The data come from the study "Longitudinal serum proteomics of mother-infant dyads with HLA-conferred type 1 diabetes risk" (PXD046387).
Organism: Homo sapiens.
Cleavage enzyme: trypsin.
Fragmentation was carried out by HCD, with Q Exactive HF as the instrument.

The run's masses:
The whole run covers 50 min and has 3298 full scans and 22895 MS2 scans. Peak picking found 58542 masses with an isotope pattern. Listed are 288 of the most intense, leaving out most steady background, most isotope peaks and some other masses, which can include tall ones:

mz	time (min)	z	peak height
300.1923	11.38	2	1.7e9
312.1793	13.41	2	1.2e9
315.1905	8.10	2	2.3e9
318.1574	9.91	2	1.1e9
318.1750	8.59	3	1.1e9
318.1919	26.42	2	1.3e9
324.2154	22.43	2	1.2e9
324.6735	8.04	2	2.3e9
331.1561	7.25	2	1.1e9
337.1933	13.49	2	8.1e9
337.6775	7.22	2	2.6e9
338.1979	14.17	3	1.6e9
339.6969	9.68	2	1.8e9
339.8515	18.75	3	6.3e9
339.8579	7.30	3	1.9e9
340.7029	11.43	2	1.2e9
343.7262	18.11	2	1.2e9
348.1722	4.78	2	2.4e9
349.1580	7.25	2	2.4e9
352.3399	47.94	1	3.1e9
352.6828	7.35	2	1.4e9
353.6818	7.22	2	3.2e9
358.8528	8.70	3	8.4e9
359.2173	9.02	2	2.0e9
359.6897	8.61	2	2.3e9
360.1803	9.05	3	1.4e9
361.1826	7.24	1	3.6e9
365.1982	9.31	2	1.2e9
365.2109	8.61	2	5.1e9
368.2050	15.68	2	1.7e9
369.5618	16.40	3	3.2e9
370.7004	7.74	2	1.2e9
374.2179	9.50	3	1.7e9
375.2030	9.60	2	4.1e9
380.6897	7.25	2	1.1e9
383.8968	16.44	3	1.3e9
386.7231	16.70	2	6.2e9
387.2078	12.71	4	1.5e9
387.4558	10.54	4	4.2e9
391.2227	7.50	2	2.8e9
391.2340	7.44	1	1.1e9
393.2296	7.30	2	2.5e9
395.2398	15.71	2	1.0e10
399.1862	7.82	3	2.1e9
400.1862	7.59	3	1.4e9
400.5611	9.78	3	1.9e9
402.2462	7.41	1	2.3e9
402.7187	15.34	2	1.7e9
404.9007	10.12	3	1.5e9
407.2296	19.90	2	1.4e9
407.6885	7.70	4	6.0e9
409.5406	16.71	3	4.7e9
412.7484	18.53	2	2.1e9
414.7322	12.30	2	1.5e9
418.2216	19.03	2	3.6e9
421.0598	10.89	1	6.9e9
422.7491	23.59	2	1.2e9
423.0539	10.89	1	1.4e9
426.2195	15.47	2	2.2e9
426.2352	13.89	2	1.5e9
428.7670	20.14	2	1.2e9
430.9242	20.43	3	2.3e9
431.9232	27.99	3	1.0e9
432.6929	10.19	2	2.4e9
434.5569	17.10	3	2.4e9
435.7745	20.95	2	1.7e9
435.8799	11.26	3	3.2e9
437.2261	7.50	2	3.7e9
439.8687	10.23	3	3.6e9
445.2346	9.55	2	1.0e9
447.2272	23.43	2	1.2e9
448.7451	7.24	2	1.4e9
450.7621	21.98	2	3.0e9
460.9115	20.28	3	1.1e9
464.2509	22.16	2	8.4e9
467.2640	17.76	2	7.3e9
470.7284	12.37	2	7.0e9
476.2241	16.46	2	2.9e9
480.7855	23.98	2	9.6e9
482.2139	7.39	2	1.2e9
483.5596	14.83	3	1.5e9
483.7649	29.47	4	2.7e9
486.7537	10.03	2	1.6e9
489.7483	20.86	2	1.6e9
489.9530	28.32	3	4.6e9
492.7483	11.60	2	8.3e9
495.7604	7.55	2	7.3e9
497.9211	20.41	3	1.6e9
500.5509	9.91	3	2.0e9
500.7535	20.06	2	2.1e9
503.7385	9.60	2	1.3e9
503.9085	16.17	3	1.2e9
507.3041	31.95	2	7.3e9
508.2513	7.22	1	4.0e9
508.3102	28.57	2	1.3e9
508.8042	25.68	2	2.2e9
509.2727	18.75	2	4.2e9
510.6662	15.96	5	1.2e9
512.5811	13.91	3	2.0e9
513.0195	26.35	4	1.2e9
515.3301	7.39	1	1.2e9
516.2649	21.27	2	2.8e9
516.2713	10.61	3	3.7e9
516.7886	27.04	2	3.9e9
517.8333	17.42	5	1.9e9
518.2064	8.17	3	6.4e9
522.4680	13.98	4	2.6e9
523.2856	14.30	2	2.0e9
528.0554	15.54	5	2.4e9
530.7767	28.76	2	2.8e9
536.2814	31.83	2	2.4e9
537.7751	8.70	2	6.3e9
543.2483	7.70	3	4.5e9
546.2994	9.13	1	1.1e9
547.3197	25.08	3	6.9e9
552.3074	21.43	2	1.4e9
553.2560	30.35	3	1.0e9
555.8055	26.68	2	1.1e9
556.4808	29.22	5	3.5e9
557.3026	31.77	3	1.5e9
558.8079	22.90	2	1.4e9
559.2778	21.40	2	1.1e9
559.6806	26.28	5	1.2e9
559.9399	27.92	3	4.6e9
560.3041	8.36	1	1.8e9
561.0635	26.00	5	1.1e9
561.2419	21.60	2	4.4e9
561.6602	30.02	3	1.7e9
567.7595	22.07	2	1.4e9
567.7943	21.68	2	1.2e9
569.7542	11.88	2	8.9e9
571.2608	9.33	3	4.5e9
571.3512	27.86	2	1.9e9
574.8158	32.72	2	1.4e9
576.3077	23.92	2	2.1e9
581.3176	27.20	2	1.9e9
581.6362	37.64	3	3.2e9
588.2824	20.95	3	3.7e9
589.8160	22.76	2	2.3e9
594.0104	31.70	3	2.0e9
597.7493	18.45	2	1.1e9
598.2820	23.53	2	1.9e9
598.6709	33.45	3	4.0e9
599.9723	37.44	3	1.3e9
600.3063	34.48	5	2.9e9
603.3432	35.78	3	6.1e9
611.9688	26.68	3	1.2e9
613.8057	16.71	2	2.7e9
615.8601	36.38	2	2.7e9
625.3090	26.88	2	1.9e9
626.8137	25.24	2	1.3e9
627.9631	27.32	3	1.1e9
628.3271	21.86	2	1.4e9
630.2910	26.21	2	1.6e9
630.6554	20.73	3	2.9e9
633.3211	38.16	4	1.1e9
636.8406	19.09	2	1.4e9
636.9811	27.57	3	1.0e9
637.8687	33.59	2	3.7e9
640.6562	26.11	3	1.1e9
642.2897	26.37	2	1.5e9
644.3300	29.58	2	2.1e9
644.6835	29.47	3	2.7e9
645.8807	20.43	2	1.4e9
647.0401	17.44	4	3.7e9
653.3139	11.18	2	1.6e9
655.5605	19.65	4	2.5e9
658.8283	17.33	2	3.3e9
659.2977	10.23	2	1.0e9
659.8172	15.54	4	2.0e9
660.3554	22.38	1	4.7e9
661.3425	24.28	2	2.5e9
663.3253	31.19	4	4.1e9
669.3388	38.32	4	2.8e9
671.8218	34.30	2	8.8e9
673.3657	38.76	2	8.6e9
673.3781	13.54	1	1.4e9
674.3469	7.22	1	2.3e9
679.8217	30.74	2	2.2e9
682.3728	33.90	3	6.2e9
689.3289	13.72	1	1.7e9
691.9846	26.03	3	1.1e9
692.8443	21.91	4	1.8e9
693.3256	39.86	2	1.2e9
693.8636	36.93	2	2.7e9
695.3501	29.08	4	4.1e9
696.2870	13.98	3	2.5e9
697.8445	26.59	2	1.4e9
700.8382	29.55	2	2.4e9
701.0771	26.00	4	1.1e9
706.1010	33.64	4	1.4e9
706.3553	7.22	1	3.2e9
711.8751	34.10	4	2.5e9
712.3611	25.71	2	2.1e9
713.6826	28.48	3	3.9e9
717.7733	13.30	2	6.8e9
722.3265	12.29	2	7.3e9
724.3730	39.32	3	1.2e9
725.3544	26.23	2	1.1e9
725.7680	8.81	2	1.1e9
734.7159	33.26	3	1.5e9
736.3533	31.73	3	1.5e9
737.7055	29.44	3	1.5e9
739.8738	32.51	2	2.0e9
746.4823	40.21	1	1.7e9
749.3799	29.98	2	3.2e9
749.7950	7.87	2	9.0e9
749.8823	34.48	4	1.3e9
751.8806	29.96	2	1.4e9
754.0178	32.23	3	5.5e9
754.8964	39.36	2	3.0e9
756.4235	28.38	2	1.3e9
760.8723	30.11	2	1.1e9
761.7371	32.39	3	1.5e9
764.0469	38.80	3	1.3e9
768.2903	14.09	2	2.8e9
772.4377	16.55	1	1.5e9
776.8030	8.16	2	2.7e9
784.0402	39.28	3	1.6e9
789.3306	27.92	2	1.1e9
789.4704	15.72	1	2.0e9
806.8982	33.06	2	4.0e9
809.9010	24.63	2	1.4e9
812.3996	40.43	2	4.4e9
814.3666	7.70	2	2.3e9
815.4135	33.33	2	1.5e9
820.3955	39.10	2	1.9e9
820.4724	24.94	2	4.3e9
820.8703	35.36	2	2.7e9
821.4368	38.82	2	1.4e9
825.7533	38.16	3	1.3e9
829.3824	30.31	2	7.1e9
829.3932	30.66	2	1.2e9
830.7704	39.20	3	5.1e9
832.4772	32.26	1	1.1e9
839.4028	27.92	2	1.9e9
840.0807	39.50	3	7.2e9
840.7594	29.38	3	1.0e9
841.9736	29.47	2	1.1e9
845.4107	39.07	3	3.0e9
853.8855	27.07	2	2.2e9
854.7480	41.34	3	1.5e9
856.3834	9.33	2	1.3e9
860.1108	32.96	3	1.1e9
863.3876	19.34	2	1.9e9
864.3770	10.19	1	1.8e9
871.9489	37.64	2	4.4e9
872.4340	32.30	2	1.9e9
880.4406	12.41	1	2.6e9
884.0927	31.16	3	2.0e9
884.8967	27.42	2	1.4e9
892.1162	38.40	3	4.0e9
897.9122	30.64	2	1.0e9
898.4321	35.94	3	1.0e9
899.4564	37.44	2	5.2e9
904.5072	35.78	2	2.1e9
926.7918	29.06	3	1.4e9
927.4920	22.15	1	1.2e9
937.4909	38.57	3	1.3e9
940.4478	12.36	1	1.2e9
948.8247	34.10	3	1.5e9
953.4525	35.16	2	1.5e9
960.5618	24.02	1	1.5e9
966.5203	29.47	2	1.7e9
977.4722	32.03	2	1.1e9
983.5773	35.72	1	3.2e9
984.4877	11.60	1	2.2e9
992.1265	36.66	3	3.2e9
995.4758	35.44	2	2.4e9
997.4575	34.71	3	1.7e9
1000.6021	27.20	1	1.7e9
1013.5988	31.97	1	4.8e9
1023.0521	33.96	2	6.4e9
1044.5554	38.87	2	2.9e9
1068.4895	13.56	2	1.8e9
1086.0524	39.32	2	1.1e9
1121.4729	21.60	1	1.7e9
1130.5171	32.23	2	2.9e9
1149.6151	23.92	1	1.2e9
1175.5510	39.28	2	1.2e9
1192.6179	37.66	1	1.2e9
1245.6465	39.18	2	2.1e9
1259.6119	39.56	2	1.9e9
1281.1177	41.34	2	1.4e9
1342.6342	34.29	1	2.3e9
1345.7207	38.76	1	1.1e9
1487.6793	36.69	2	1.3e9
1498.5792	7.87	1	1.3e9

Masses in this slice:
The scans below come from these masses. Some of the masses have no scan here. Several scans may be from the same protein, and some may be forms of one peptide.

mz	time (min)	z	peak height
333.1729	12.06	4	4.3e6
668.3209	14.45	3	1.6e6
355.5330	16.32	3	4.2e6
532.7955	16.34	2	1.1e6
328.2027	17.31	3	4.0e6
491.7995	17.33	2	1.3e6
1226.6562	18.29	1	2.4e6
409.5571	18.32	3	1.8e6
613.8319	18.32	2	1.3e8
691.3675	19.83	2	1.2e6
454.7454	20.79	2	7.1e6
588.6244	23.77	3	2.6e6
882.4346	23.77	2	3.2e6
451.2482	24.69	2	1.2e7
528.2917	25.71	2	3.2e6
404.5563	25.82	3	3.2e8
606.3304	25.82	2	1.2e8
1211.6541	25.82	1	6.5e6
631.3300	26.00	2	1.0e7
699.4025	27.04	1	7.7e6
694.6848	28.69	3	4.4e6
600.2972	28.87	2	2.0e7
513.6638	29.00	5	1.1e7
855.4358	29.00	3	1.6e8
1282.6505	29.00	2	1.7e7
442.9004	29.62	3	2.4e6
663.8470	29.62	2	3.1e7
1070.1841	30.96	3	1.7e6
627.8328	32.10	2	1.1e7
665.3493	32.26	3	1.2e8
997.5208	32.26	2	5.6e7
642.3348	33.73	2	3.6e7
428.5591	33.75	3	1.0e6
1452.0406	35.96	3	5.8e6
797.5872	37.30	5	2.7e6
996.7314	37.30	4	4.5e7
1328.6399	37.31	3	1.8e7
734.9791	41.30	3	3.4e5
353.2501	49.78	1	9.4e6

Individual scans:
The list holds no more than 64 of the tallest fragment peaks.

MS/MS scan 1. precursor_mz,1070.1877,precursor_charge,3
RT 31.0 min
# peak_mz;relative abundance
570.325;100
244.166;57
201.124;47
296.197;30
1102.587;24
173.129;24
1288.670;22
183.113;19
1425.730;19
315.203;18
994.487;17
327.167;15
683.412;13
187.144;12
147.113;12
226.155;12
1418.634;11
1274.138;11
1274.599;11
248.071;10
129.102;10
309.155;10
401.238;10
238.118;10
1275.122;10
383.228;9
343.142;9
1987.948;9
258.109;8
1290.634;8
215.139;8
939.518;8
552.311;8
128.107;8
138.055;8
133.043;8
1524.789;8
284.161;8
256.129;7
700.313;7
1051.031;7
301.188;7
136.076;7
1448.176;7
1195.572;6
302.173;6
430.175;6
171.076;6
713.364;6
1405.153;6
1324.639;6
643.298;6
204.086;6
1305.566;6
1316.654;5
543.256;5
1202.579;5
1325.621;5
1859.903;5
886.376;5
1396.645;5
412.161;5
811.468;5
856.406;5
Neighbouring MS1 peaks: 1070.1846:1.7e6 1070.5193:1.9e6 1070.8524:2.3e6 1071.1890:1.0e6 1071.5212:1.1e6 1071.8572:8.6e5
Assignments: -
Sequence: not identified

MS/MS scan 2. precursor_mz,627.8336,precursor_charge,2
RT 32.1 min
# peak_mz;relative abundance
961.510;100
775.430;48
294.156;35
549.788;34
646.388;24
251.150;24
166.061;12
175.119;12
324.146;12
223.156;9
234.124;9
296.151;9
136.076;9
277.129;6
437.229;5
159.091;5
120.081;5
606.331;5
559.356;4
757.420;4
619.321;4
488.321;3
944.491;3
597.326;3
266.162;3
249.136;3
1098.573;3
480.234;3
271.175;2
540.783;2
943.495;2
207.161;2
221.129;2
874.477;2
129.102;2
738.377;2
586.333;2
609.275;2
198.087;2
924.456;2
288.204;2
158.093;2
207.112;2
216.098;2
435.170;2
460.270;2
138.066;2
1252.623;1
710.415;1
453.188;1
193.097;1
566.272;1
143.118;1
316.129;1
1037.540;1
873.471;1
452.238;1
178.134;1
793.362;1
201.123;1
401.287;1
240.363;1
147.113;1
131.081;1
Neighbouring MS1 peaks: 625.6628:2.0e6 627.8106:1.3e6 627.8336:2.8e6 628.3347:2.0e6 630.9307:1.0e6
Assignments:
* 175.119 = y1 +R
* 288.204 = y2 +L
* 401.287 = y3 +L
* 488.321 = y4 +S
* 559.356 = y5 +A
* 646.388 = y6 +S
* 775.430 = y7 +E
* 961.510 = y8 +W
* 1098.573 = y9 +H
* 549.788 = y9++
* 294.156 = b2 +(+43.01)-IH
* 480.234 = b3 +W
* 609.275 = b4 +E
* 540.783 = b9++
* 158.093 = y1-NH3
* 271.175 = y2-NH3
* 757.420 = y7-H2O
* 943.495 = y8-H2O
* 944.491 = y8-NH3
* 129.102 = a1
* 266.162 = a2
* 452.238 = a3
* 619.321 = precursor-NH3++
* 201.123 = int(SL)
* 296.151 = int(HW-CO)
* 316.129 = int(WE)
* 324.146 = int(HW)
* 453.188 = int(HWE)
* 159.091 = W immonium
Sequence: (+43.01)-IHWESASLLR
Confidence: strong, 85%
Could also be: none

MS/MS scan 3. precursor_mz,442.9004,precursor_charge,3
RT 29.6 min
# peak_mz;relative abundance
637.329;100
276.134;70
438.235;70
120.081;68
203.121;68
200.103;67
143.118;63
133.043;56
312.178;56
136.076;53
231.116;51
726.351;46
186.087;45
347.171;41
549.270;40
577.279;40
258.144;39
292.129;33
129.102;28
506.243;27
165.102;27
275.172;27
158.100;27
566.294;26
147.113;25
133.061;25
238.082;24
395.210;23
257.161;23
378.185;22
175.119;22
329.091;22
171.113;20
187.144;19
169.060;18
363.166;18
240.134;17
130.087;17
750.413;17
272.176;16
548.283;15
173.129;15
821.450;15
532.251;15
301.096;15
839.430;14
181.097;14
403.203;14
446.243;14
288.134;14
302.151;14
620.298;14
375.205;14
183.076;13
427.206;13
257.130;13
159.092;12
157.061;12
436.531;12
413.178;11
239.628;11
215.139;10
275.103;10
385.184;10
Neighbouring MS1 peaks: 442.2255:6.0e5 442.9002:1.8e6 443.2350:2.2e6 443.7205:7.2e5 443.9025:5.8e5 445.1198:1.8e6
Assignments:
* 147.113 = y1 +K
* 275.172 = y2 +Q
* 438.235 = y3 +Y
* 566.294 = y4 +Q
* 637.329 = y5 +A
* 750.413 = y6 +L
* 821.450 = y7 +A
* 231.116 = b2 +MV
* 378.185 = b3 +F
* 506.243 = b4 +Q
* 577.279 = b5 +A
* 129.102 = y1-H2O
* 130.087 = y1-NH3
* 257.161 = y2-H2O
* 258.144 = y2-NH3
* 548.283 = y4-H2O
* 549.270 = y4-NH3
* 620.298 = y5-NH3
* 203.121 = a2
* 347.171 = int(FQA)
* 363.166 = int(AQY)
* 375.205 = int(VFQ)
* 446.243 = int(VFQA)
* 120.081 = F immonium
* 136.076 = Y immonium
Sequence: MVFQALAQYQK
Confidence: very strong, 99%
Could also be: none

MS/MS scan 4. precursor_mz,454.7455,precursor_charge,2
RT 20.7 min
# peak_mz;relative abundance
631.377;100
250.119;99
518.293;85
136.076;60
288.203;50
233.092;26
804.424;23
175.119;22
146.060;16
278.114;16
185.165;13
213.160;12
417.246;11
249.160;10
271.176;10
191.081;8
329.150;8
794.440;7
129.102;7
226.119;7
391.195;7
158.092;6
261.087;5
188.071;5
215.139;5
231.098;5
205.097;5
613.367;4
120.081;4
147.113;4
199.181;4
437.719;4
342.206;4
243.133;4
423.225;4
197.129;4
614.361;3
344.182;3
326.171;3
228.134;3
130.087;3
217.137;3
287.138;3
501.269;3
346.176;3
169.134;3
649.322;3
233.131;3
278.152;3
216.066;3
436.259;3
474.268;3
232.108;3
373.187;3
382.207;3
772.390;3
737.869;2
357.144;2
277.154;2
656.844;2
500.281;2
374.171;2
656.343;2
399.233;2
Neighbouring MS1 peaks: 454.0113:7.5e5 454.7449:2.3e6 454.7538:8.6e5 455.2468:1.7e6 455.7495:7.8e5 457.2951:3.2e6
Assignments:
* 175.119 = y1 +R
* 288.203 = y2 +L
* 417.246 = y3 +E
* 518.293 = y4 +T
* 631.377 = y5 +I
* 794.440 = y6 +Y
* 278.114 = b2 +NY
* 391.195 = b3 +I
* 158.092 = y1-NH3
* 271.176 = y2-NH3
* 399.233 = y3-H2O
* 500.281 = y4-H2O
* 501.269 = y4-NH3
* 613.367 = y5-H2O
* 261.087 = b2-NH3
* 373.187 = b3-H2O
* 374.171 = b3-NH3
* 250.119 = a2
* 197.129 = int(IT-H2O)
* 215.139 = int(IT)
* 231.098 = int(TE)
* 243.133 = int(EL)
* 249.160 = int(YI-CO)
* 277.154 = int(YI)
* 326.171 = int(ITE-H2O)
* 344.182 = int(ITE)
* 136.076 = Y immonium
Sequence: NYITELR
Confidence: very strong, 99%
Could also be: none

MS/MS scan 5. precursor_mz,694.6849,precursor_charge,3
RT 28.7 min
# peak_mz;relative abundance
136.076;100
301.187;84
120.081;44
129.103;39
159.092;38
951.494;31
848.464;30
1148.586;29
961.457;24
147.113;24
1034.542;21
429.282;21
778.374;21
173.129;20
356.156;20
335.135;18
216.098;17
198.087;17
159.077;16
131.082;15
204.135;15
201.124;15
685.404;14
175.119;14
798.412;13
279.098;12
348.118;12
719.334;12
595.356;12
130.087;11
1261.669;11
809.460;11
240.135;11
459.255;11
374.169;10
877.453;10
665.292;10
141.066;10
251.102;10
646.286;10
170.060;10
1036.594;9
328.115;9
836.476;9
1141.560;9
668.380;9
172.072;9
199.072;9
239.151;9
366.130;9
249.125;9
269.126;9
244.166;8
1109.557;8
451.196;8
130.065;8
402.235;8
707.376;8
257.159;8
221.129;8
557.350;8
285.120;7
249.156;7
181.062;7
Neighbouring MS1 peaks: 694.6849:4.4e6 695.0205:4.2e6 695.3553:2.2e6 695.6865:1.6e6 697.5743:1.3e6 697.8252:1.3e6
Assignments: -
Sequence: unknown

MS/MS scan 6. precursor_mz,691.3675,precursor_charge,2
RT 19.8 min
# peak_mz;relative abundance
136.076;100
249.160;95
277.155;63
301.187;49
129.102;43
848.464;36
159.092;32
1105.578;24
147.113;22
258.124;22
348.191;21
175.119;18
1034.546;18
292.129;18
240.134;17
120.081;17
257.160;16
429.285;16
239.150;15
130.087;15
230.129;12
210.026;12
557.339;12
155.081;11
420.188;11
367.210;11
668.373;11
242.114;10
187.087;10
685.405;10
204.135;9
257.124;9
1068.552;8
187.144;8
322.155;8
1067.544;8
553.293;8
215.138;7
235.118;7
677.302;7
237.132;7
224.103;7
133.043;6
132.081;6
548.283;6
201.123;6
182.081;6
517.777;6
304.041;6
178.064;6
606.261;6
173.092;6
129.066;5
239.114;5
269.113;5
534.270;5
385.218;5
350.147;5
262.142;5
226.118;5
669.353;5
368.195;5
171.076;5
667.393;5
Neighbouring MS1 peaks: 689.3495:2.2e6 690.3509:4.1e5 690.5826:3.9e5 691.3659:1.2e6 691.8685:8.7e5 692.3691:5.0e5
Assignments:
* 147.113 = y1 +K
* 204.135 = y2 +G
* 301.187 = y3 +P
* 429.285 = y4 +K
* 557.339 = y5 +Q
* 685.405 = y6 +Q
* 848.464 = y7 +Y
* 1034.546 = y8 +W
* 517.777 = y8++
* 1105.578 = y9 +A
* 553.293 = y9++
* 277.155 = b2 +YL
* 348.191 = b3 +A
* 534.270 = b4 +W
* 129.102 = y1-H2O
* 130.087 = y1-NH3
* 668.373 = y6-NH3
* 249.160 = a2
* 155.081 = int(PG)
* 230.129 = int(AW-CO)
* 257.124 = int(QQ)
* 257.160 = int(QK)
* 258.124 = int(AW)
* 292.129 = int(YQ)
* 322.155 = int(WY-CO)
* 350.147 = int(WY)
* 385.218 = int(QQK)
* 420.188 = int(YQQ)
* 548.283 = int(YQQK)
* 136.076 = Y immonium
* 159.092 = W immonium
Sequence: YLAWYQQKPGK
Confidence: very strong, 99%
Could also be: none

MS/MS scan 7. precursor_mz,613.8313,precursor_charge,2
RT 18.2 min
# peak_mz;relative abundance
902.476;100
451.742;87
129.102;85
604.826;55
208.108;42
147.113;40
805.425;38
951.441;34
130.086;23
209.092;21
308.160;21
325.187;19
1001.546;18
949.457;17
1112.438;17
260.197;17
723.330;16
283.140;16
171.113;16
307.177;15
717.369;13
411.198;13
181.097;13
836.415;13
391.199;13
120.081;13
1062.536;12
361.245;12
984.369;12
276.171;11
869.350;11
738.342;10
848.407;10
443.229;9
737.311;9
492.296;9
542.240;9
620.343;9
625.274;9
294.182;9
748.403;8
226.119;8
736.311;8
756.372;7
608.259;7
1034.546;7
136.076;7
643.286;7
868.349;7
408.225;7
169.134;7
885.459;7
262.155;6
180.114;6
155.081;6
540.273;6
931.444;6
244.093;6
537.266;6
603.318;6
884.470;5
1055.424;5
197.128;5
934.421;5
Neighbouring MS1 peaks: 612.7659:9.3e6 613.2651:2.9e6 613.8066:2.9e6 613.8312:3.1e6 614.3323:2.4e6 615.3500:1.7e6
Assignments:
* 147.113 = y1 +K
* 260.197 = y2 +L
* 361.245 = y3 +T
* 620.343 = y5 +QM
* 748.403 = y6 +Q
* 805.425 = y7 +G
* 902.476 = y8 +P
* 451.742 = y8++
* 1001.546 = y9 +V
* 226.119 = b2 +QP
* 325.187 = b3 +V
* 129.102 = y1-H2O
* 130.086 = y1-NH3
* 603.318 = y5-NH3
* 884.470 = y8-H2O
* 443.229 = y8-NH3++
* 208.108 = b2-H2O
* 209.092 = b2-NH3
* 307.177 = b3-H2O
* 308.160 = b3-NH3
* 717.369 = b7-H2O
* 848.407 = b8-H2O
* 949.457 = b9-H2O
* 1062.536 = b10-H2O
* 604.826 = precursor-H2O++
* 155.081 = int(PG)
* 169.134 = int(PV-CO)
* 197.128 = int(PV)
* 283.140 = int(PGQ)
* 411.198 = int(PGQQ)
* 542.240 = int(PGQQM)
* 643.286 = int(PGQQMT)
Sequence: QPVPGQQMTLK
Confidence: very strong, 99%
Could also be: none
Probable second peptide in the scan: FKDLGEENFK/2 at m/z 613.81, with b2 276.171, y2 294.182, b3 391.199, y3 408.225, y4 537.266, y6 723.330, y7 836.415, y8 951.441

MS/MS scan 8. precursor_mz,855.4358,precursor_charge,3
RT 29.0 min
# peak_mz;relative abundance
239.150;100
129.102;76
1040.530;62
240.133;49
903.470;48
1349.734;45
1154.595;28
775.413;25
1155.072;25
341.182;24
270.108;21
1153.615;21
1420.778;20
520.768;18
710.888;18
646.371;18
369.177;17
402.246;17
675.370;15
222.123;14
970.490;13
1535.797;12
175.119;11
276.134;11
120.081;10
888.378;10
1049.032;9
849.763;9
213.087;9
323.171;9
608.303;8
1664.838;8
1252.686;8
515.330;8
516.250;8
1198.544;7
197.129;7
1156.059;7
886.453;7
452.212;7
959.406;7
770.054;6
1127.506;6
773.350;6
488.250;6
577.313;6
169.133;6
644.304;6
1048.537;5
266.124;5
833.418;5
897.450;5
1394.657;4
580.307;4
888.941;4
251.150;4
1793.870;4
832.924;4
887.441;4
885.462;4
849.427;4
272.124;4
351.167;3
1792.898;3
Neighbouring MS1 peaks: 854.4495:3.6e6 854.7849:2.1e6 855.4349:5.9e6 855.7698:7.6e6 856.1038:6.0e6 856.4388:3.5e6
Assignments:
* 175.119 = y1 +R
* 402.246 = y4 +GGL
* 515.330 = y5 +I
* 646.371 = y6 +M
* 775.413 = y7 +E
* 903.470 = y8 +Q
* 1040.530 = y9 +H
* 520.768 = y9++
* 1153.615 = y10 +I
* 577.313 = y10++
* 1252.686 = y11 +V
* 1349.734 = y12 +P
* 675.370 = y12++
* 1420.778 = y13 +A
* 710.888 = y13++
* 1535.797 = y14 +D
* 1664.838 = y15 +E
* 832.924 = y15++
* 1792.898 = y16 +Q
* 970.490 = y17++ +F
* 1048.537 = y19++ +GV
* 770.054 = y21+++ +PD
* 885.462 = y8-H2O
* 886.453 = y8-NH3
* 239.150 = b2-H2O
* 240.133 = b2-NH3
* 120.081 = b2-H2O++
* 452.212 = b4-NH3
* 608.303 = b6-NH3
* 1127.506 = b10-NH3
* 1198.544 = b11-NH3
* 1394.657 = b13-NH3
* 849.427 = precursor-H2O+++
* 849.763 = precursor-NH3+++
* 169.133 = int(PV-CO)
* 197.129 = int(PV)
* 213.087 = int(PD)
* 251.150 = int(IH)
* 266.124 = int(HQ)
* 270.108 = int(PDG)
* 272.124 = int(DGV)
* 276.134 = int(FQ)
* 341.182 = int(KPD)
* 369.177 = int(PDGV)
* 644.304 = int(PDGVFQ)
* 833.418 = y15++ isotope
* 1049.032 = y19++ isotope
Sequence: QKPDGVFQEDAPVIHQEMIGGLR
Confidence: very strong, 99%
Could also be: none

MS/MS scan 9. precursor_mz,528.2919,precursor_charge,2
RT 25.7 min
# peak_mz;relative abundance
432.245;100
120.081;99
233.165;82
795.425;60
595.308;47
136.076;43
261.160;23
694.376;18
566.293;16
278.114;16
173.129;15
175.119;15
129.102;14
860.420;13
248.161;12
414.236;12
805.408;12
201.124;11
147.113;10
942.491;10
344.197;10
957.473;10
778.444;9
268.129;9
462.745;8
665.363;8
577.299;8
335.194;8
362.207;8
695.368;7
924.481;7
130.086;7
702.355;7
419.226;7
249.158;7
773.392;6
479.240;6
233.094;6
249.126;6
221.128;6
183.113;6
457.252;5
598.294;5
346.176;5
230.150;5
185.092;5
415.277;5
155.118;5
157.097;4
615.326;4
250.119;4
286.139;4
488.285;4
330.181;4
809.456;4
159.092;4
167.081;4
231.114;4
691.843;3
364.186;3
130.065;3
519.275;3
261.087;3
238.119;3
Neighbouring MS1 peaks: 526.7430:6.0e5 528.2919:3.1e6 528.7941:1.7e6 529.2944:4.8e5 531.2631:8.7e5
Assignments:
* 147.113 = y1 +K
* 248.161 = y2 +T
* 335.194 = y3 +S
* 432.245 = y4 +P
* 595.308 = y5 +Y
* 694.376 = y6 +V
* 795.425 = y7 +T
* 942.491 = y8 +F
* 261.160 = b2 +LF
* 362.207 = b3 +T
* 129.102 = y1-H2O
* 130.086 = y1-NH3
* 230.150 = y2-H2O
* 414.236 = y4-H2O
* 577.299 = y5-H2O
* 924.481 = y8-H2O
* 462.745 = y8-H2O++
* 344.197 = b3-H2O
* 233.165 = a2
* 157.097 = int(PS-CO)
* 167.081 = int(PS-H2O)
* 173.129 = int(TV-CO)
* 183.113 = int(TV-H2O)
* 185.092 = int(PS)
* 201.124 = int(TV)
* 221.128 = int(FT-CO)
* 231.114 = int(FT-H2O)
* 249.126 = int(FT)
* 268.129 = int(PST-H2O)
* 286.139 = int(PST)
* 346.176 = int(TVY-H2O)
* 364.186 = int(TVY)
* 120.081 = F immonium
* 136.076 = Y immonium
Sequence: LFTVYPSTK
Confidence: very strong, 99%
Could also be: none

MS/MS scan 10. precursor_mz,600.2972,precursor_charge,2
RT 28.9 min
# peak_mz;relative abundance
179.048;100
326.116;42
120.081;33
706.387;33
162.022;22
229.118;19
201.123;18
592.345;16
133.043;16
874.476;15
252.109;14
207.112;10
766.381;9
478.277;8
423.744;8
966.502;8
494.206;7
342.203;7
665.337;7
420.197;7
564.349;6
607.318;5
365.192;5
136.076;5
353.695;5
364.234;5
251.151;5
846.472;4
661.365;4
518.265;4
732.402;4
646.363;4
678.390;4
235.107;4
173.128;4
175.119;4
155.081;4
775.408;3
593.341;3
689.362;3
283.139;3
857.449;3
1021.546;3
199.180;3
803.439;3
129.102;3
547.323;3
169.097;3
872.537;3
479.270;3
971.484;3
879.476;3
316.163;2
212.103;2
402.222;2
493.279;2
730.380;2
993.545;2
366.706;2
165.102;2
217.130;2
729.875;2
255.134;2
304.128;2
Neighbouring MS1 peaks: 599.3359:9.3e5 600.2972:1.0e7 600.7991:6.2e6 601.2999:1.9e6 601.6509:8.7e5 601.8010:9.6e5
Assignments:
* 179.048 = y1 +C(+57.02)
* 326.116 = y2 +F
* 494.206 = y4 +PA
* 971.484 = y8
* 229.118 = b2 +VE
* 342.203 = b3 +L
* 592.345 = b5 +LH
* 706.387 = b6 +N
* 353.695 = b6++
* 803.439 = b7 +P
* 402.222 = b7++
* 874.476 = b8 +A
* 1021.546 = b9 +F
* 689.362 = b6-NH3
* 857.449 = b8-NH3
* 201.123 = a2
* 564.349 = a5
* 678.390 = a6
* 993.545 = a9
* 169.097 = int(PA)
* 212.103 = int(NP)
* 251.151 = int(LH)
* 252.109 = int(HN)
* 283.139 = int(NPA)
* 316.163 = int(PAF)
* 364.234 = int(LLH)
* 365.192 = int(LHN)
* 420.197 = int(HNPA)
* 478.277 = int(LLHN)
* 493.279 = int(ELLH)
* 120.081 = F immonium
* 133.043 = C(cam) immonium
Sequence: VELLHNPAFC(+57.02)
Confidence: very strong, 99%
Could also be: none

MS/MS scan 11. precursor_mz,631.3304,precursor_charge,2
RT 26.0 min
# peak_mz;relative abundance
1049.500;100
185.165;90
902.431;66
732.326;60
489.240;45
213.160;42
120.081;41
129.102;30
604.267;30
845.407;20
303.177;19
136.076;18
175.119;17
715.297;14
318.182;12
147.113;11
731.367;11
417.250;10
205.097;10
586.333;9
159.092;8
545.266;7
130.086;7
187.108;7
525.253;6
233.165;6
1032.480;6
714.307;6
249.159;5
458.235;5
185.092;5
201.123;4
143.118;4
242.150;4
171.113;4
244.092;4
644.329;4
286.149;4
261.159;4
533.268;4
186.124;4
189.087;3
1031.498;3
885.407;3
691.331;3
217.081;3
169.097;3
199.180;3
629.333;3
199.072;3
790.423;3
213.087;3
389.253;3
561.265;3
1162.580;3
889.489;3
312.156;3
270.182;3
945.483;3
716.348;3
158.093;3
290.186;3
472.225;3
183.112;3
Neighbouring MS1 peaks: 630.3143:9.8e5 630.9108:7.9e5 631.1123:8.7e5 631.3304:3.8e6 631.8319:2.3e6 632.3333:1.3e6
Assignments:
* 175.119 = y1 +R
* 303.177 = y2 +Q
* 489.240 = y4 +GE
* 604.267 = y5 +D
* 732.326 = y6 +Q
* 845.407 = y7 +I
* 902.431 = y8 +G
* 1049.500 = y9 +F
* 525.253 = y9++
* 1162.580 = y10 +I
* 213.160 = b2 +VI
* 417.250 = b4 +FG
* 158.093 = y1-NH3
* 286.149 = y2-NH3
* 715.297 = y6-NH3
* 885.407 = y8-NH3
* 1031.498 = y9-H2O
* 1032.480 = y9-NH3
* 185.165 = a2
* 389.253 = a4
* 143.118 = int(GI-CO)
* 171.113 = int(GI)
* 205.097 = int(FG)
* 233.165 = int(IF-CO)
* 242.150 = int(IQ)
* 244.092 = int(QD)
* 261.159 = int(IF)
* 318.182 = int(IFG)
* 120.081 = F immonium
Sequence: VIFGIQDGEQR
Confidence: very strong, 99%
Could also be: none

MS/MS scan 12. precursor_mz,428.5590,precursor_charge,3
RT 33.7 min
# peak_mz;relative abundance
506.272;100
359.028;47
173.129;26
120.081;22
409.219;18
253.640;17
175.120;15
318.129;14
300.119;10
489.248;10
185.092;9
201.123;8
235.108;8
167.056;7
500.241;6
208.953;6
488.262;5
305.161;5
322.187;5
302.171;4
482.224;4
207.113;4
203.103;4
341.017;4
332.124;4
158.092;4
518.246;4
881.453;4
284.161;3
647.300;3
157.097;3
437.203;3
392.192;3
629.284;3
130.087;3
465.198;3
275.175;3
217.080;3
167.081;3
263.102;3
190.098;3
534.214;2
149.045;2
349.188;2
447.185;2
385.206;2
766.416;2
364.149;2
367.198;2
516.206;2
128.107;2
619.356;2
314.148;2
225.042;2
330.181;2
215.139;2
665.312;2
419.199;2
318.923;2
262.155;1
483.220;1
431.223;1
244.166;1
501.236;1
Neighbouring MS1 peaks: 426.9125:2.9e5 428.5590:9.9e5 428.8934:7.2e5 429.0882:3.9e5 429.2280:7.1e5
Assignments:
* 175.120 = y1 +R
* 322.187 = y2 +F
* 409.219 = y3 +S
* 506.272 = y4 +P
* 253.640 = y4++
* 619.356 = y5 +I
* 881.453 = y7 +DF
* 201.123 = b2 +SI
* 302.171 = b3 +T
* 518.246 = b5 +TD
* 665.312 = b6 +F
* 158.092 = y1-NH3
* 305.161 = y2-NH3
* 392.192 = y3-NH3
* 488.262 = y4-H2O
* 489.248 = y4-NH3
* 284.161 = b3-H2O
* 385.206 = b4-H2O
* 647.300 = b6-H2O
* 173.129 = a2
* 157.097 = int(PS-CO)
* 167.081 = int(PS-H2O)
* 185.092 = int(PS)
* 203.103 = int(TT)
* 207.113 = int(SF-CO)
* 215.139 = int(IT)
* 217.080 = int(TD)
* 235.108 = int(SF)
* 263.102 = int(DF)
* 300.119 = int(TTD-H2O)
* 318.129 = int(TTD)
* 364.149 = int(TDF)
* 465.198 = int(TTDF)
* 120.081 = F immonium
Sequence: SITTDFIPSFR
Confidence: very strong, 99%
Could also be: none

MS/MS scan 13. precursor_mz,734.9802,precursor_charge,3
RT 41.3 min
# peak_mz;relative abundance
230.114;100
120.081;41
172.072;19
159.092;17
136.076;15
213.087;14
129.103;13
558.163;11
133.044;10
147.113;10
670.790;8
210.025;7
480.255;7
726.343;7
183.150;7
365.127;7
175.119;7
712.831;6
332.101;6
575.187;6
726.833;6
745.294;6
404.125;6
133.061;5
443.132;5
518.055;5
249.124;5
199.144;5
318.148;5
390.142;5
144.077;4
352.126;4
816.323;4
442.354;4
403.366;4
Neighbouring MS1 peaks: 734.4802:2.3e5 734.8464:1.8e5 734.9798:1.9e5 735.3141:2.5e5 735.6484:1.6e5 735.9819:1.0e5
Assignments:
* 133.061 = y1 +N
* 230.114 = y2 +P
* 390.142 = y3 +C(+57.02)
* 172.072 = b1 +(+43.01)-Q
* 332.101 = b2 +C(+57.02)
* 575.187 = b4 +QD
* 745.294 = b6 +LG
* 816.323 = b7 +A
* 213.087 = y2-NH3
* 443.132 = b3-NH3
* 558.163 = b4-NH3
* 144.077 = a1
* 199.144 = int(VV)
* 249.124 = int(FT)
* 318.148 = int(SMV)
* 365.127 = int(FGC(+57.02))
* 404.125 = int(C(+57.02)QD)
* 120.081 = F immonium
* 133.044 = C(cam) immonium
Sequence: (+43.01)-QC(+57.02)QDLGAFTESMVVFGC(+57.02)PN
Confidence: weak, 40%
Could also be: none

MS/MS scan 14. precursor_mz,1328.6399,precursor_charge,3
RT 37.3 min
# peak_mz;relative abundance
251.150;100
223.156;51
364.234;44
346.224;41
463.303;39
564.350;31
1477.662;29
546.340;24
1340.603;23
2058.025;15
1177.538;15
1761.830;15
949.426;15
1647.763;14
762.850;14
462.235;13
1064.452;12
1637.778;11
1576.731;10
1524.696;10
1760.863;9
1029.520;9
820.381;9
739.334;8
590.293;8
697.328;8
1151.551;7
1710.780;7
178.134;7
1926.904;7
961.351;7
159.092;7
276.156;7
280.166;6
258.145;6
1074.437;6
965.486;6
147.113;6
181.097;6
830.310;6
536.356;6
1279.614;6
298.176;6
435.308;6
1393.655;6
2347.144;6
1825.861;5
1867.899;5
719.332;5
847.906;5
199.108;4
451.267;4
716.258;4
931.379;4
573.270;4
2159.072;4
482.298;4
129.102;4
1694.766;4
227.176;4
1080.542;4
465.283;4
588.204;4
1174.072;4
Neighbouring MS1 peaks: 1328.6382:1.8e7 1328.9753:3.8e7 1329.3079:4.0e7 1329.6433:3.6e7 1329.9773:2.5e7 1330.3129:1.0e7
Assignments:
* 147.113 = y1 +K
* 276.156 = y2 +E
* 462.235 = y3 +W
* 590.293 = y4 +Q
* 719.332 = y5 +E
* 820.381 = y6 +T
* 949.426 = y7 +E
* 1064.452 = y8 +D
* 1177.538 = y9 +L
* 1340.603 = y10 +Y
* 1477.662 = y11 +H
* 739.334 = y11++
* 1576.731 = y12 +V
* 1647.763 = y13 +A
* 1760.863 = y14 +I
* 2058.025 = y17 +PTV
* 1029.520 = y17++
* 2159.072 = y18 +T
* 2347.144 = y20 +GM
* 1174.072 = y20++
* 1710.780 = y30++
* 251.150 = b2 +HL
* 364.234 = b3 +I
* 463.303 = b4 +V
* 564.350 = b5 +T
* 965.486 = b9
* 1151.551 = b11 +GE
* 1279.614 = b12 +Q
* 1393.655 = b13 +N
* 697.328 = b13++
* 1524.696 = b14 +M
* 762.850 = b14++
* 1637.778 = b15 +I
* 847.906 = b16++ +G
* 1926.904 = b18 +MT
* 1761.830 = b32++
* 129.102 = y1-H2O
* 258.145 = y2-H2O
* 573.270 = y4-NH3
* 346.224 = b3-H2O
* 546.340 = b5-H2O
* 223.156 = a2
* 435.308 = a4
* 536.356 = a5
* 181.097 = int(TP-H2O)
* 199.108 = int(TP)
* 227.176 = int(LI)
* 280.166 = int(VTP-H2O)
* 298.176 = int(VTP)
* 482.298 = int(PTVIA)
* 588.204 = int(PSGC(+57.02)GE)
* 159.092 = W immonium
Sequence: HLIVTPSGC(+57.02)GEQNMIGMTPTVIAVHYLDETEQWEK
Confidence: very strong, 99%
Could also be: none

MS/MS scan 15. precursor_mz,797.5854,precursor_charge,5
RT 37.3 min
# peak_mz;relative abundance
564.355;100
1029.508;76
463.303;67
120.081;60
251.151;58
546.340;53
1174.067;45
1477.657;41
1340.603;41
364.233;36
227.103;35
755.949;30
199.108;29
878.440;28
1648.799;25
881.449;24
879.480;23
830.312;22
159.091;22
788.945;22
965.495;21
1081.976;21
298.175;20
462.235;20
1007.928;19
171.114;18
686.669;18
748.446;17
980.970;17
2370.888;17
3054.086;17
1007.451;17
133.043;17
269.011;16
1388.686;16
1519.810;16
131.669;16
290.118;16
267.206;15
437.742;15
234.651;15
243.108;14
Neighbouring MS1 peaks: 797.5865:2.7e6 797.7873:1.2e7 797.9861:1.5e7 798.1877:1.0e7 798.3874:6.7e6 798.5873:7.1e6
Same neutral mass as scan 14, in a different charge state and at about the same time. Recurring here: that scan's b4, b5, b9, y3, y10, y11, y17++ and y20++.
Assignments:
* 462.235 = y3 +WEK
* 1340.603 = y10
* 1477.657 = y11 +H
* 980.970 = y16++
* 1029.508 = y17++ +P
* 686.669 = y17+++
* 1174.067 = y20++ +GMT
* 251.151 = b2 +HL
* 364.233 = b3 +I
* 463.303 = b4 +V
* 564.355 = b5 +T
* 748.446 = b7 +PS
* 965.495 = b9 +GC(+57.02)
* 546.340 = b5-H2O
* 171.114 = int(IG)
* 199.108 = int(TP)
* 243.108 = int(QN)
* 290.118 = int(GMT)
* 298.175 = int(VTP)
* 133.043 = C(cam) immonium
* 159.091 = W immonium
Sequence: HLIVTPSGC(+57.02)GEQNMIGMTPTVIAVHYLDETEQWEK
Confidence: strong, 90%
Could also be: none

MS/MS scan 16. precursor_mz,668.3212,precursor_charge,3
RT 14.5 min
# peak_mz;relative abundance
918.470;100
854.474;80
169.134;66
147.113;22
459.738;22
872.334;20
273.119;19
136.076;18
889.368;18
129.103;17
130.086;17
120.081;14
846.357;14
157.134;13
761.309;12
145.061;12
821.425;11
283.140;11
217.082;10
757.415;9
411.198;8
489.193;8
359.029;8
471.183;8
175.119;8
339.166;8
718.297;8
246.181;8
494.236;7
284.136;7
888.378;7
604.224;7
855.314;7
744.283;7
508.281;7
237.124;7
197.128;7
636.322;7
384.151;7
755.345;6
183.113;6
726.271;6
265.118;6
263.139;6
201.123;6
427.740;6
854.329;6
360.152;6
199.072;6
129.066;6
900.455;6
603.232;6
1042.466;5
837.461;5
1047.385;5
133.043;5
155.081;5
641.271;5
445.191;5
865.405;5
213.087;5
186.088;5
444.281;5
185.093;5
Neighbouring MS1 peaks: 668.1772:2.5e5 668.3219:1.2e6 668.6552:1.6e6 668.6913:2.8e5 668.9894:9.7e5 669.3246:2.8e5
Assignments:
* 147.113 = y1 +K
* 508.281 = y4 +M(+15.99)TL
* 821.425 = y7 +GQQ
* 918.470 = y8 +P
* 459.738 = y8++
* 145.061 = b2 +SG
* 273.119 = b3 +Q
* 360.152 = b4 +S
* 489.193 = b5 +E
* 604.224 = b6 +D
* 761.309 = b7 +R(+0.98)
* 889.368 = b8 +Q
* 445.191 = b8++
* 129.103 = y1-H2O
* 130.086 = y1-NH3
* 444.281 = y4-CH4SO
* 854.474 = y8-CH4SO
* 900.455 = y8-H2O
* 427.740 = y8-CH4SO++
* 471.183 = b5-H2O
* 744.283 = b7-NH3
* 872.334 = b8-NH3
* 283.140 = int(PGQ)
* 411.198 = int(PGQQ)
Sequence: SGQSEDR(+0.98)QPVPGQQM(+15.99)TLK
Confidence: strong, 90%
Could also be: none

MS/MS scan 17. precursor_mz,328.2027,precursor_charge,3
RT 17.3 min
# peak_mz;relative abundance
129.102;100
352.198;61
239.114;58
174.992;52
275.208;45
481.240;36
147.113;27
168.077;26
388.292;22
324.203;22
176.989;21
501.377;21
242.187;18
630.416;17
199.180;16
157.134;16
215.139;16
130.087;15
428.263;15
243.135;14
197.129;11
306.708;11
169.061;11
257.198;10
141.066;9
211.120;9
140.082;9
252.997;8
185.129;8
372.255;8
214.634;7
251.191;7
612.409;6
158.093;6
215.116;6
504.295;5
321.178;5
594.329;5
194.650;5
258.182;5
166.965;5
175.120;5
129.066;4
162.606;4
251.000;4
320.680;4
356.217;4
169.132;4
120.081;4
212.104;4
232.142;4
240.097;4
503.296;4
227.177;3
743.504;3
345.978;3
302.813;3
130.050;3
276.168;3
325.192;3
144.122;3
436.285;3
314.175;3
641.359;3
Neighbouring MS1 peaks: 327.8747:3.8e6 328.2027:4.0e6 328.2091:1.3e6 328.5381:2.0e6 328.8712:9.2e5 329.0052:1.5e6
Assignments:
* 147.113 = y1 +K
* 275.208 = y2 +K
* 388.292 = y3 +I
* 194.650 = y3++
* 501.377 = y4 +L
* 251.191 = y4++
* 630.416 = y5 +E
* 743.504 = y6 +L
* 372.255 = y6++
* 436.285 = y8++ +GA
* 169.061 = b2 +(-17.03)-QG
* 240.097 = b3 +A
* 129.102 = y1-H2O
* 130.087 = y1-NH3
* 257.198 = y2-H2O
* 258.182 = y2-NH3
* 612.409 = y5-H2O
* 306.708 = y5-H2O++
* 141.066 = a2
* 212.104 = a3
* 356.217 = int(LEL)
Sequence: (-17.03)-QGALELIKK
Confidence: very strong, 99%
Could also be: none

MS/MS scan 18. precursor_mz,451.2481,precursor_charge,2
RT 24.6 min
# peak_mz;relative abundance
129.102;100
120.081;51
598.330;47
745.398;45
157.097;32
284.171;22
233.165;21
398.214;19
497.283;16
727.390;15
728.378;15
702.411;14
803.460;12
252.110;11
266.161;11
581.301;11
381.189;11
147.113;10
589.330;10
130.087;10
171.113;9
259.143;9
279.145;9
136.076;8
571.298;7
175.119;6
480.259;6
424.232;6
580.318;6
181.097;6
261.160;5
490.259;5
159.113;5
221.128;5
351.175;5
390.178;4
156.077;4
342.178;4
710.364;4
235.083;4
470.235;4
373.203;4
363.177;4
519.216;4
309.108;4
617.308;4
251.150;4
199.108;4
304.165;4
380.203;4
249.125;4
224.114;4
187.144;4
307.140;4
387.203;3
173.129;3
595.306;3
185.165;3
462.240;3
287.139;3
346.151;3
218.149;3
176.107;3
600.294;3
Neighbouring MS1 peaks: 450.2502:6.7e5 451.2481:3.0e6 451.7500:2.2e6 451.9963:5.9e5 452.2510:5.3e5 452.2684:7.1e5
Assignments:
* 147.113 = y1 +K
* 284.171 = y2 +H
* 398.214 = y3 +N
* 497.283 = y4 +V
* 598.330 = y5 +T
* 745.398 = y6 +F
* 373.203 = y6++
* 157.097 = b1 +(+43.01)-I
* 304.165 = b2 +F
* 130.087 = y1-NH3
* 266.161 = y2-H2O
* 380.203 = y3-H2O
* 381.189 = y3-NH3
* 480.259 = y4-NH3
* 580.318 = y5-H2O
* 581.301 = y5-NH3
* 727.390 = y6-H2O
* 728.378 = y6-NH3
* 387.203 = b3-H2O
* 129.102 = a1
* 221.128 = int(FT-CO)
* 224.114 = int(NH-CO)
* 249.125 = int(FT)
* 252.110 = int(NH)
* 351.175 = int(VNH)
* 120.081 = F immonium
Sequence: (+43.01)-IFTVNHK
Confidence: strong, 85%
Could also be: none

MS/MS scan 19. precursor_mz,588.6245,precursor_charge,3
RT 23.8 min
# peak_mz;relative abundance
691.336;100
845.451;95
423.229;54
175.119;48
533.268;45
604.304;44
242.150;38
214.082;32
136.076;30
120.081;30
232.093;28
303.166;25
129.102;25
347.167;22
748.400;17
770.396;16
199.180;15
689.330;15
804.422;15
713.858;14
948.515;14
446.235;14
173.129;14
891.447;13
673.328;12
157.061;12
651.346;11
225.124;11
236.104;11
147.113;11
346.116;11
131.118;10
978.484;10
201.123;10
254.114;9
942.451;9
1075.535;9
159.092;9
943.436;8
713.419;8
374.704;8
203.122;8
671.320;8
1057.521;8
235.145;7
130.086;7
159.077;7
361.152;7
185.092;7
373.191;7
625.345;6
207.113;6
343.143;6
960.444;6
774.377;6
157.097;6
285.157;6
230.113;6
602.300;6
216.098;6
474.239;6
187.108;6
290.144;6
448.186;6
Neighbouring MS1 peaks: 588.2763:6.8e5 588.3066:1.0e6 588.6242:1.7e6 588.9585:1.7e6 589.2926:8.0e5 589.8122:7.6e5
Assignments:
* 175.119 = y1 +R
* 290.144 = y2 +D
* 347.167 = y3 +G
* 446.235 = y4 +V
* 533.268 = y5 +S
* 604.304 = y6 +A
* 691.336 = y7 +S
* 804.422 = y8 +L
* 891.447 = y9 +S
* 978.484 = y10 +S
* 1075.535 = y11 +P
* 242.150 = b2 +IQ
* 373.191 = b3 +M
* 474.239 = b4 +T
* 602.300 = b5 +Q
* 689.330 = b6 +S
* 960.444 = b9 +PSS
* 673.328 = y7-H2O
* 1057.521 = y11-H2O
* 225.124 = b2-NH3
* 671.320 = b6-H2O
* 129.102 = int(VG-CO)
* 157.097 = int(VG)
* 159.077 = int(SA)
* 173.129 = int(SL-CO)
* 185.092 = int(SP)
* 187.108 = int(SV)
* 201.123 = int(SL)
* 216.098 = int(QS)
* 230.113 = int(TQ)
* 343.143 = int(QMT-H2O)
* 361.152 = int(QMT)
* 448.186 = int(MTQS)
Sequence: IQMTQSPSSLSASVGDR
Confidence: very strong, 99%
Could also be: none

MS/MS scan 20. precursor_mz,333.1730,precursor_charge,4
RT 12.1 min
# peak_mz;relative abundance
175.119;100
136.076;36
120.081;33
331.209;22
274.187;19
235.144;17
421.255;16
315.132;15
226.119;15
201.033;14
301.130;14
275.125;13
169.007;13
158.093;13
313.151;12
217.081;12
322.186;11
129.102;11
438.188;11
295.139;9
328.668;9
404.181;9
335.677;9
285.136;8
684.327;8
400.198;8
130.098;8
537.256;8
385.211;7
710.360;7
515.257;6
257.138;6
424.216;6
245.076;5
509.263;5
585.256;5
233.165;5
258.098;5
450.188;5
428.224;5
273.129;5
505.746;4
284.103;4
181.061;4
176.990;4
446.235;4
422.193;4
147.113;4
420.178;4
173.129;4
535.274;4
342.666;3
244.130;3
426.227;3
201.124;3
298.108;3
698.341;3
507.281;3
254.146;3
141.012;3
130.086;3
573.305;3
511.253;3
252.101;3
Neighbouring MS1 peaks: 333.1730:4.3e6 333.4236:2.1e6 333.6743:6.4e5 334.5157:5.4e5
Assignments:
* 175.119 = y1 +R
* 274.187 = y2 +V
* 331.209 = y3 +G
* 446.235 = y4 +D
* 400.198 = b3 +VYH
* 537.256 = b4 +H
* 684.327 = b5 +F
* 342.666 = b5++
* 158.093 = y1-NH3
* 428.224 = y4-H2O
* 515.257 = y5-H2O
* 235.144 = a2
* 509.263 = a4
* 328.668 = precursor-H2O++++
* 173.129 = int(IS-CO)
* 201.124 = int(IS)
* 257.138 = int(HF-CO)
* 275.125 = int(HH)
* 285.136 = int(HF)
* 301.130 = int(YH)
* 422.193 = int(HHF)
* 438.188 = int(YHH)
* 535.274 = int(HHFI)
* 585.256 = int(YHHF)
* 120.081 = F immonium
* 136.076 = Y immonium
Sequence: VYHHFISDGVR
Confidence: very strong, 99%
Could also be: none

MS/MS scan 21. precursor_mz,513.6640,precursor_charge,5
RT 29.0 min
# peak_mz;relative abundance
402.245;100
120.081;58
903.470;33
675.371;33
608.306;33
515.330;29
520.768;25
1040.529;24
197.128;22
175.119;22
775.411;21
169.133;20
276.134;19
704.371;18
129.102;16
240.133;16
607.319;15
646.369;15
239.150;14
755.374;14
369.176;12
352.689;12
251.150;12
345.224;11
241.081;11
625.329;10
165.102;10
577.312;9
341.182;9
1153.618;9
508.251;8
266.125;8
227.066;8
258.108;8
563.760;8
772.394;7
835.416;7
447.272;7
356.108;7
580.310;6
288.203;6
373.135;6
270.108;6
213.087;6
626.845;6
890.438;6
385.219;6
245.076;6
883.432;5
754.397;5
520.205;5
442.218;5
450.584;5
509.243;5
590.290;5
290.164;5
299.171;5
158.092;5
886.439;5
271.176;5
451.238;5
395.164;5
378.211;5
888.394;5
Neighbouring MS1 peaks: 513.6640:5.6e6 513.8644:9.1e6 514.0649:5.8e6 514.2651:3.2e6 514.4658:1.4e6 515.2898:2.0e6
The same neutral mass as scan 8, at another charge and at about the same time. Shared peaks include that scan's y6, y7, y8, y9, y9++, y10, y10++ and y12++.
Assignments:
* 175.119 = y1 +R
* 288.203 = y2 +L
* 345.224 = y3 +G
* 402.245 = y4 +G
* 515.330 = y5 +I
* 646.369 = y6 +M
* 775.411 = y7 +E
* 903.470 = y8 +Q
* 1040.529 = y9 +H
* 520.768 = y9++
* 1153.618 = y10 +I
* 577.312 = y10++
* 626.845 = y11++ +V
* 675.371 = y12++ +P
* 450.584 = y12+++
* 625.329 = b6
* 772.394 = b7 +F
* 158.092 = y1-NH3
* 271.176 = y2-NH3
* 385.219 = y4-NH3
* 886.439 = y8-NH3
* 239.150 = b2-H2O
* 240.133 = b2-NH3
* 120.081 = b2-H2O++
* 508.251 = b5-H2O
* 607.319 = b6-H2O
* 608.306 = b6-NH3
* 755.374 = b7-NH3
* 883.432 = b8-NH3
* 442.218 = b8-NH3++
* 563.760 = b10-H2O++
* 169.133 = int(PV-CO)
* 197.128 = int(PV)
* 213.087 = int(PD)
* 227.066 = int(ED-H2O)
* 245.076 = int(ED)
* 251.150 = int(IH)
* 258.108 = int(QE)
* 266.125 = int(HQ)
* 270.108 = int(PDG)
* 276.134 = int(FQ)
* 341.182 = int(KPD)
* 369.176 = int(PDGV)
* 373.135 = int(QED)
* 395.164 = int(HQE)
* 447.272 = int(PVIH)
* 520.205 = int(FQED)
* 704.371 = int(PVIHQE)
Sequence: QKPDGVFQEDAPVIHQEMIGGLR
Confidence: very strong, 99%
Could also be: none

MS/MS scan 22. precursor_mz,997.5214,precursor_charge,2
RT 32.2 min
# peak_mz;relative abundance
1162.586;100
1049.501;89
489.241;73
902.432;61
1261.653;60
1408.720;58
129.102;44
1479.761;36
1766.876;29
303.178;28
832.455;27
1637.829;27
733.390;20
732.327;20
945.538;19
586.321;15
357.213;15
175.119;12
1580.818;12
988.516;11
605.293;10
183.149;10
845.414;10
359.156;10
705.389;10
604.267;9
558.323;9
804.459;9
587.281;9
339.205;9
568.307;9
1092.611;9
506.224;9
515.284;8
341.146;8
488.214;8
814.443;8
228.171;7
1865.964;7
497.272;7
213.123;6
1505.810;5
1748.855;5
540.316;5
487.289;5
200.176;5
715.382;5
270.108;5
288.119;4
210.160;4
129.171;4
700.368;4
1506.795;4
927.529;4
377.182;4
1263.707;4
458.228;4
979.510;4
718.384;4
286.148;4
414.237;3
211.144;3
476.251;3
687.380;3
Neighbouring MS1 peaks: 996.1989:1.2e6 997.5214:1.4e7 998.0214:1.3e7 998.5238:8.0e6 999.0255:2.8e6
Relative to scan 11, the neutral mass is about 732.38 Da heavier. The peaks in common include scan 11's y2, y4, y5, y6, y7, y8, y9 and y10. Moved by the same mass: scan 11's b2 to 945.538 (b9 here).
Assignments:
* 175.119 = y1 +R
* 303.178 = y2 +Q
* 489.241 = y4 +GE
* 604.267 = y5 +D
* 732.327 = y6 +Q
* 845.414 = y7 +I
* 902.432 = y8 +G
* 1049.501 = y9 +F
* 1162.586 = y10 +I
* 1261.653 = y11 +V
* 1408.720 = y12 +F
* 1479.761 = y13 +A
* 1580.818 = y14 +T
* 1637.829 = y15 +G
* 1766.876 = y16 +E
* 228.171 = b2 +KV
* 357.213 = b3 +E
* 414.237 = b4 +G
* 515.284 = b5 +T
* 586.321 = b6 +A
* 733.390 = b7 +F
* 832.455 = b8 +V
* 945.538 = b9 +I
* 1092.611 = b10 +F
* 1505.810 = b14
* 286.148 = y2-NH3
* 1748.855 = y16-H2O
* 210.160 = b2-H2O
* 211.144 = b2-NH3
* 339.205 = b3-H2O
* 497.272 = b5-H2O
* 568.307 = b6-H2O
* 715.382 = b7-H2O
* 814.443 = b8-H2O
* 927.529 = b9-H2O
* 687.380 = b13-NH3++
* 200.176 = a2
* 487.289 = a5
* 558.323 = a6
* 705.389 = a7
* 804.459 = a8
* 988.516 = precursor-H2O++
* 270.108 = int(EGT-H2O)
* 288.119 = int(EGT)
* 359.156 = int(EGTA)
* 377.182 = int(GTAF)
Sequence: KVEGTAFVIFGIQDGEQR
Confidence: very strong, 99%
Could also be: none

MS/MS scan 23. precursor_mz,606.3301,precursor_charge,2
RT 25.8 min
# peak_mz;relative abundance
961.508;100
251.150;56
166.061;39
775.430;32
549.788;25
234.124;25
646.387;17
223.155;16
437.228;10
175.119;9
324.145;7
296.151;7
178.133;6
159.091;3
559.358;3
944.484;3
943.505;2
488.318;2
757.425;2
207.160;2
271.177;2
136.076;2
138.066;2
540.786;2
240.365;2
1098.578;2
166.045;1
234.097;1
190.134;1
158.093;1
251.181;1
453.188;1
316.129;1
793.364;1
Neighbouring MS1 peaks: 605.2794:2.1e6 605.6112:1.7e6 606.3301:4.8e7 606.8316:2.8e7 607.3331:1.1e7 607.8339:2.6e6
Relative to scan 2, this peptide measures about 43.01 Da lighter. The peaks in common include scan 2's y1, y4, y5, y6, y7, y8 and y9++. Shifted by that mass: that scan's b2 to 251.150, b3 to 437.228.
Assignments:
* 175.119 = y1 +R
* 488.318 = y4 +SLL
* 559.358 = y5 +A
* 646.387 = y6 +S
* 775.430 = y7 +E
* 961.508 = y8 +W
* 549.788 = y9++ +H
* 251.150 = b2 +IH
* 437.228 = b3 +W
* 158.093 = y1-NH3
* 271.177 = y2-NH3
* 757.425 = y7-H2O
* 943.505 = y8-H2O
* 944.484 = y8-NH3
* 540.786 = y9-H2O++
* 793.364 = b7-H2O
* 223.155 = a2
* 296.151 = int(HW-CO)
* 316.129 = int(WE)
* 324.145 = int(HW)
* 453.188 = int(HWE)
* 159.091 = W immonium
Sequence: IHWESASLLR
Confidence: very strong, 99%
Could also be: none

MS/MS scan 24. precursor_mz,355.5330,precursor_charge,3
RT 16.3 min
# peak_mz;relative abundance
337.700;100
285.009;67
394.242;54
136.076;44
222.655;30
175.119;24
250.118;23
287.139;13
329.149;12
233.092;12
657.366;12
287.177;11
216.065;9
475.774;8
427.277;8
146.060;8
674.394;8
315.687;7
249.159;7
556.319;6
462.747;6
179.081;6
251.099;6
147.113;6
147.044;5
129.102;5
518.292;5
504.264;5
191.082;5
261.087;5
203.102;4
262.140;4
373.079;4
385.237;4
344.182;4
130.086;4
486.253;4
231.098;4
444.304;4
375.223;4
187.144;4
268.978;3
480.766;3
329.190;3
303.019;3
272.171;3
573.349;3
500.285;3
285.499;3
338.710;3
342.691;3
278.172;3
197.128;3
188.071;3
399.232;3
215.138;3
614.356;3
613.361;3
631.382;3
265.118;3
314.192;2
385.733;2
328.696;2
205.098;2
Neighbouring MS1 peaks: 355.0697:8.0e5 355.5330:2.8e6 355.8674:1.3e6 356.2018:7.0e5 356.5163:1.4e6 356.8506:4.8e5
Compared with scan 4, the neutral mass is about 156.10 Da heavier. Recurring here: that scan's y1. Shifted by that mass: that scan's y2 to 444.304 (y3 here), y3 to 573.349 (y4 here), y4 to 674.394 (y5 here).
Assignments:
* 175.119 = y1 +R
* 444.304 = y3 +LR
* 222.655 = y3++
* 573.349 = y4 +E
* 287.177 = y4++
* 674.394 = y5 +T
* 337.700 = y5++
* 394.242 = y6++ +I
* 475.774 = y7++ +Y
* 314.192 = y2-NH3
* 427.277 = y3-NH3
* 556.319 = y4-NH3
* 278.172 = y4-H2O++
* 657.366 = y5-NH3
* 328.696 = y5-H2O++
* 329.190 = y5-NH3++
* 385.237 = y6-H2O++
* 385.733 = y6-NH3++
* 261.087 = b2-NH3
* 250.118 = a2
* 187.144 = int(IT-CO)
* 197.128 = int(IT-H2O)
* 203.102 = int(TE-CO)
* 215.138 = int(IT)
* 231.098 = int(TE)
* 344.182 = int(ITE)
* 399.232 = int(ELR)
* 500.285 = int(TELR)
* 136.076 = Y immonium
Sequence: NYITELRR
Confidence: very strong, 99%
Could also be: none

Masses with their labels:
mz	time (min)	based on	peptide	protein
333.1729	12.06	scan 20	VYHHFISDGVR	C3
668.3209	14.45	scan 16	SGQSEDR(+0.98)QPVPGQQM(+15.99)TLK	C3
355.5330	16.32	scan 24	NYITELRR	C3
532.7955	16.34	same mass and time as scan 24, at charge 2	NYITELRR	C3
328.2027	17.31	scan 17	(-17.03)-QGALELIKK	C3
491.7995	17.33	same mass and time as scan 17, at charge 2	(-17.03)-QGALELIKK	C3
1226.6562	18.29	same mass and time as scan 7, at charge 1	QPVPGQQMTLK	C3
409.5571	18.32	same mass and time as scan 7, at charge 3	QPVPGQQMTLK	C3
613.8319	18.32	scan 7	QPVPGQQMTLK	C3
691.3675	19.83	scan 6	YLAWYQQKPGK	IGKV1-27 (or a close relative)
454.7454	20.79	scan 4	NYITELR	C3
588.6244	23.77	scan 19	IQMTQSPSSLSASVGDR	IGKV1-27 (or a close relative)
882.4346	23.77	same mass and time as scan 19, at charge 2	IQMTQSPSSLSASVGDR	IGKV1-27 (or a close relative)
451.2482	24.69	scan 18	(+43.01)-IFTVNHK	C3
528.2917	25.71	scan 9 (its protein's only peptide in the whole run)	LFTVYPSTK	HBM (or a close relative) (rests on one peptide)
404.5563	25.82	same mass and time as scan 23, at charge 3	IHWESASLLR	C3
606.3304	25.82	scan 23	IHWESASLLR	C3
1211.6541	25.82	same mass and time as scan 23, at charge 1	IHWESASLLR	C3
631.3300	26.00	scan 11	VIFGIQDGEQR	C3
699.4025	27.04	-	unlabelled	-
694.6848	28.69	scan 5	unlabelled	-
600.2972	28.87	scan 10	VELLHNPAFC(+57.02)	C3
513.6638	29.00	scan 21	QKPDGVFQEDAPVIHQEMIGGLR	C3
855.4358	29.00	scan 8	QKPDGVFQEDAPVIHQEMIGGLR	C3
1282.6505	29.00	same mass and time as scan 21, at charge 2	QKPDGVFQEDAPVIHQEMIGGLR	C3
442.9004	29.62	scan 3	MVFQALAQYQK	C3
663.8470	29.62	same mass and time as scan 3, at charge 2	MVFQALAQYQK	C3
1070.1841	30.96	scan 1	unlabelled	-
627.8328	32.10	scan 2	(+43.01)-IHWESASLLR	C3
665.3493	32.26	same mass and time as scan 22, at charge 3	KVEGTAFVIFGIQDGEQR	C3
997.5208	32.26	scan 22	KVEGTAFVIFGIQDGEQR	C3
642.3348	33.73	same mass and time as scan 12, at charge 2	SITTDFIPSFR	C3
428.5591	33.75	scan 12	SITTDFIPSFR	C3
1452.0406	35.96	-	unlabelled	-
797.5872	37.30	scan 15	HLIVTPSGC(+57.02)GEQNMIGMTPTVIAVHYLDETEQWEK	C3
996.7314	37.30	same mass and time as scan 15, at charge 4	HLIVTPSGC(+57.02)GEQNMIGMTPTVIAVHYLDETEQWEK	C3
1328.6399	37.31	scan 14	HLIVTPSGC(+57.02)GEQNMIGMTPTVIAVHYLDETEQWEK	C3
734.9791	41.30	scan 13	(+43.01)-QC(+57.02)QDLGAFTESMVVFGC(+57.02)PN (only a guess)	C3, if the peptide is right
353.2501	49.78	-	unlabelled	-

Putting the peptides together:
- Scans 2, 3, 4, 7, 8, 10, 11, 12, 14, 15, 16, 17, 18, 20, 21, 22, 23 and 24: 15 peptides of Complement C3 (C3, P01024). These scans cover residues 149-155, 264-281, 520-530, 567-584, 729-736, 864-873, 916-926, 1002-1036, 1043-1051, 1112-1134, 1274-1284 and 1311-1320 of its 1663 residues. Scan 13 may belong here too.
- Scans 6 and 19: 2 peptides of Immunoglobulin kappa variable 1-27 (IGKV1-27, A0A075B6S5). These scans cover residues 24-40 and 54-64 of its 117 residues. Each could also come from a close relative.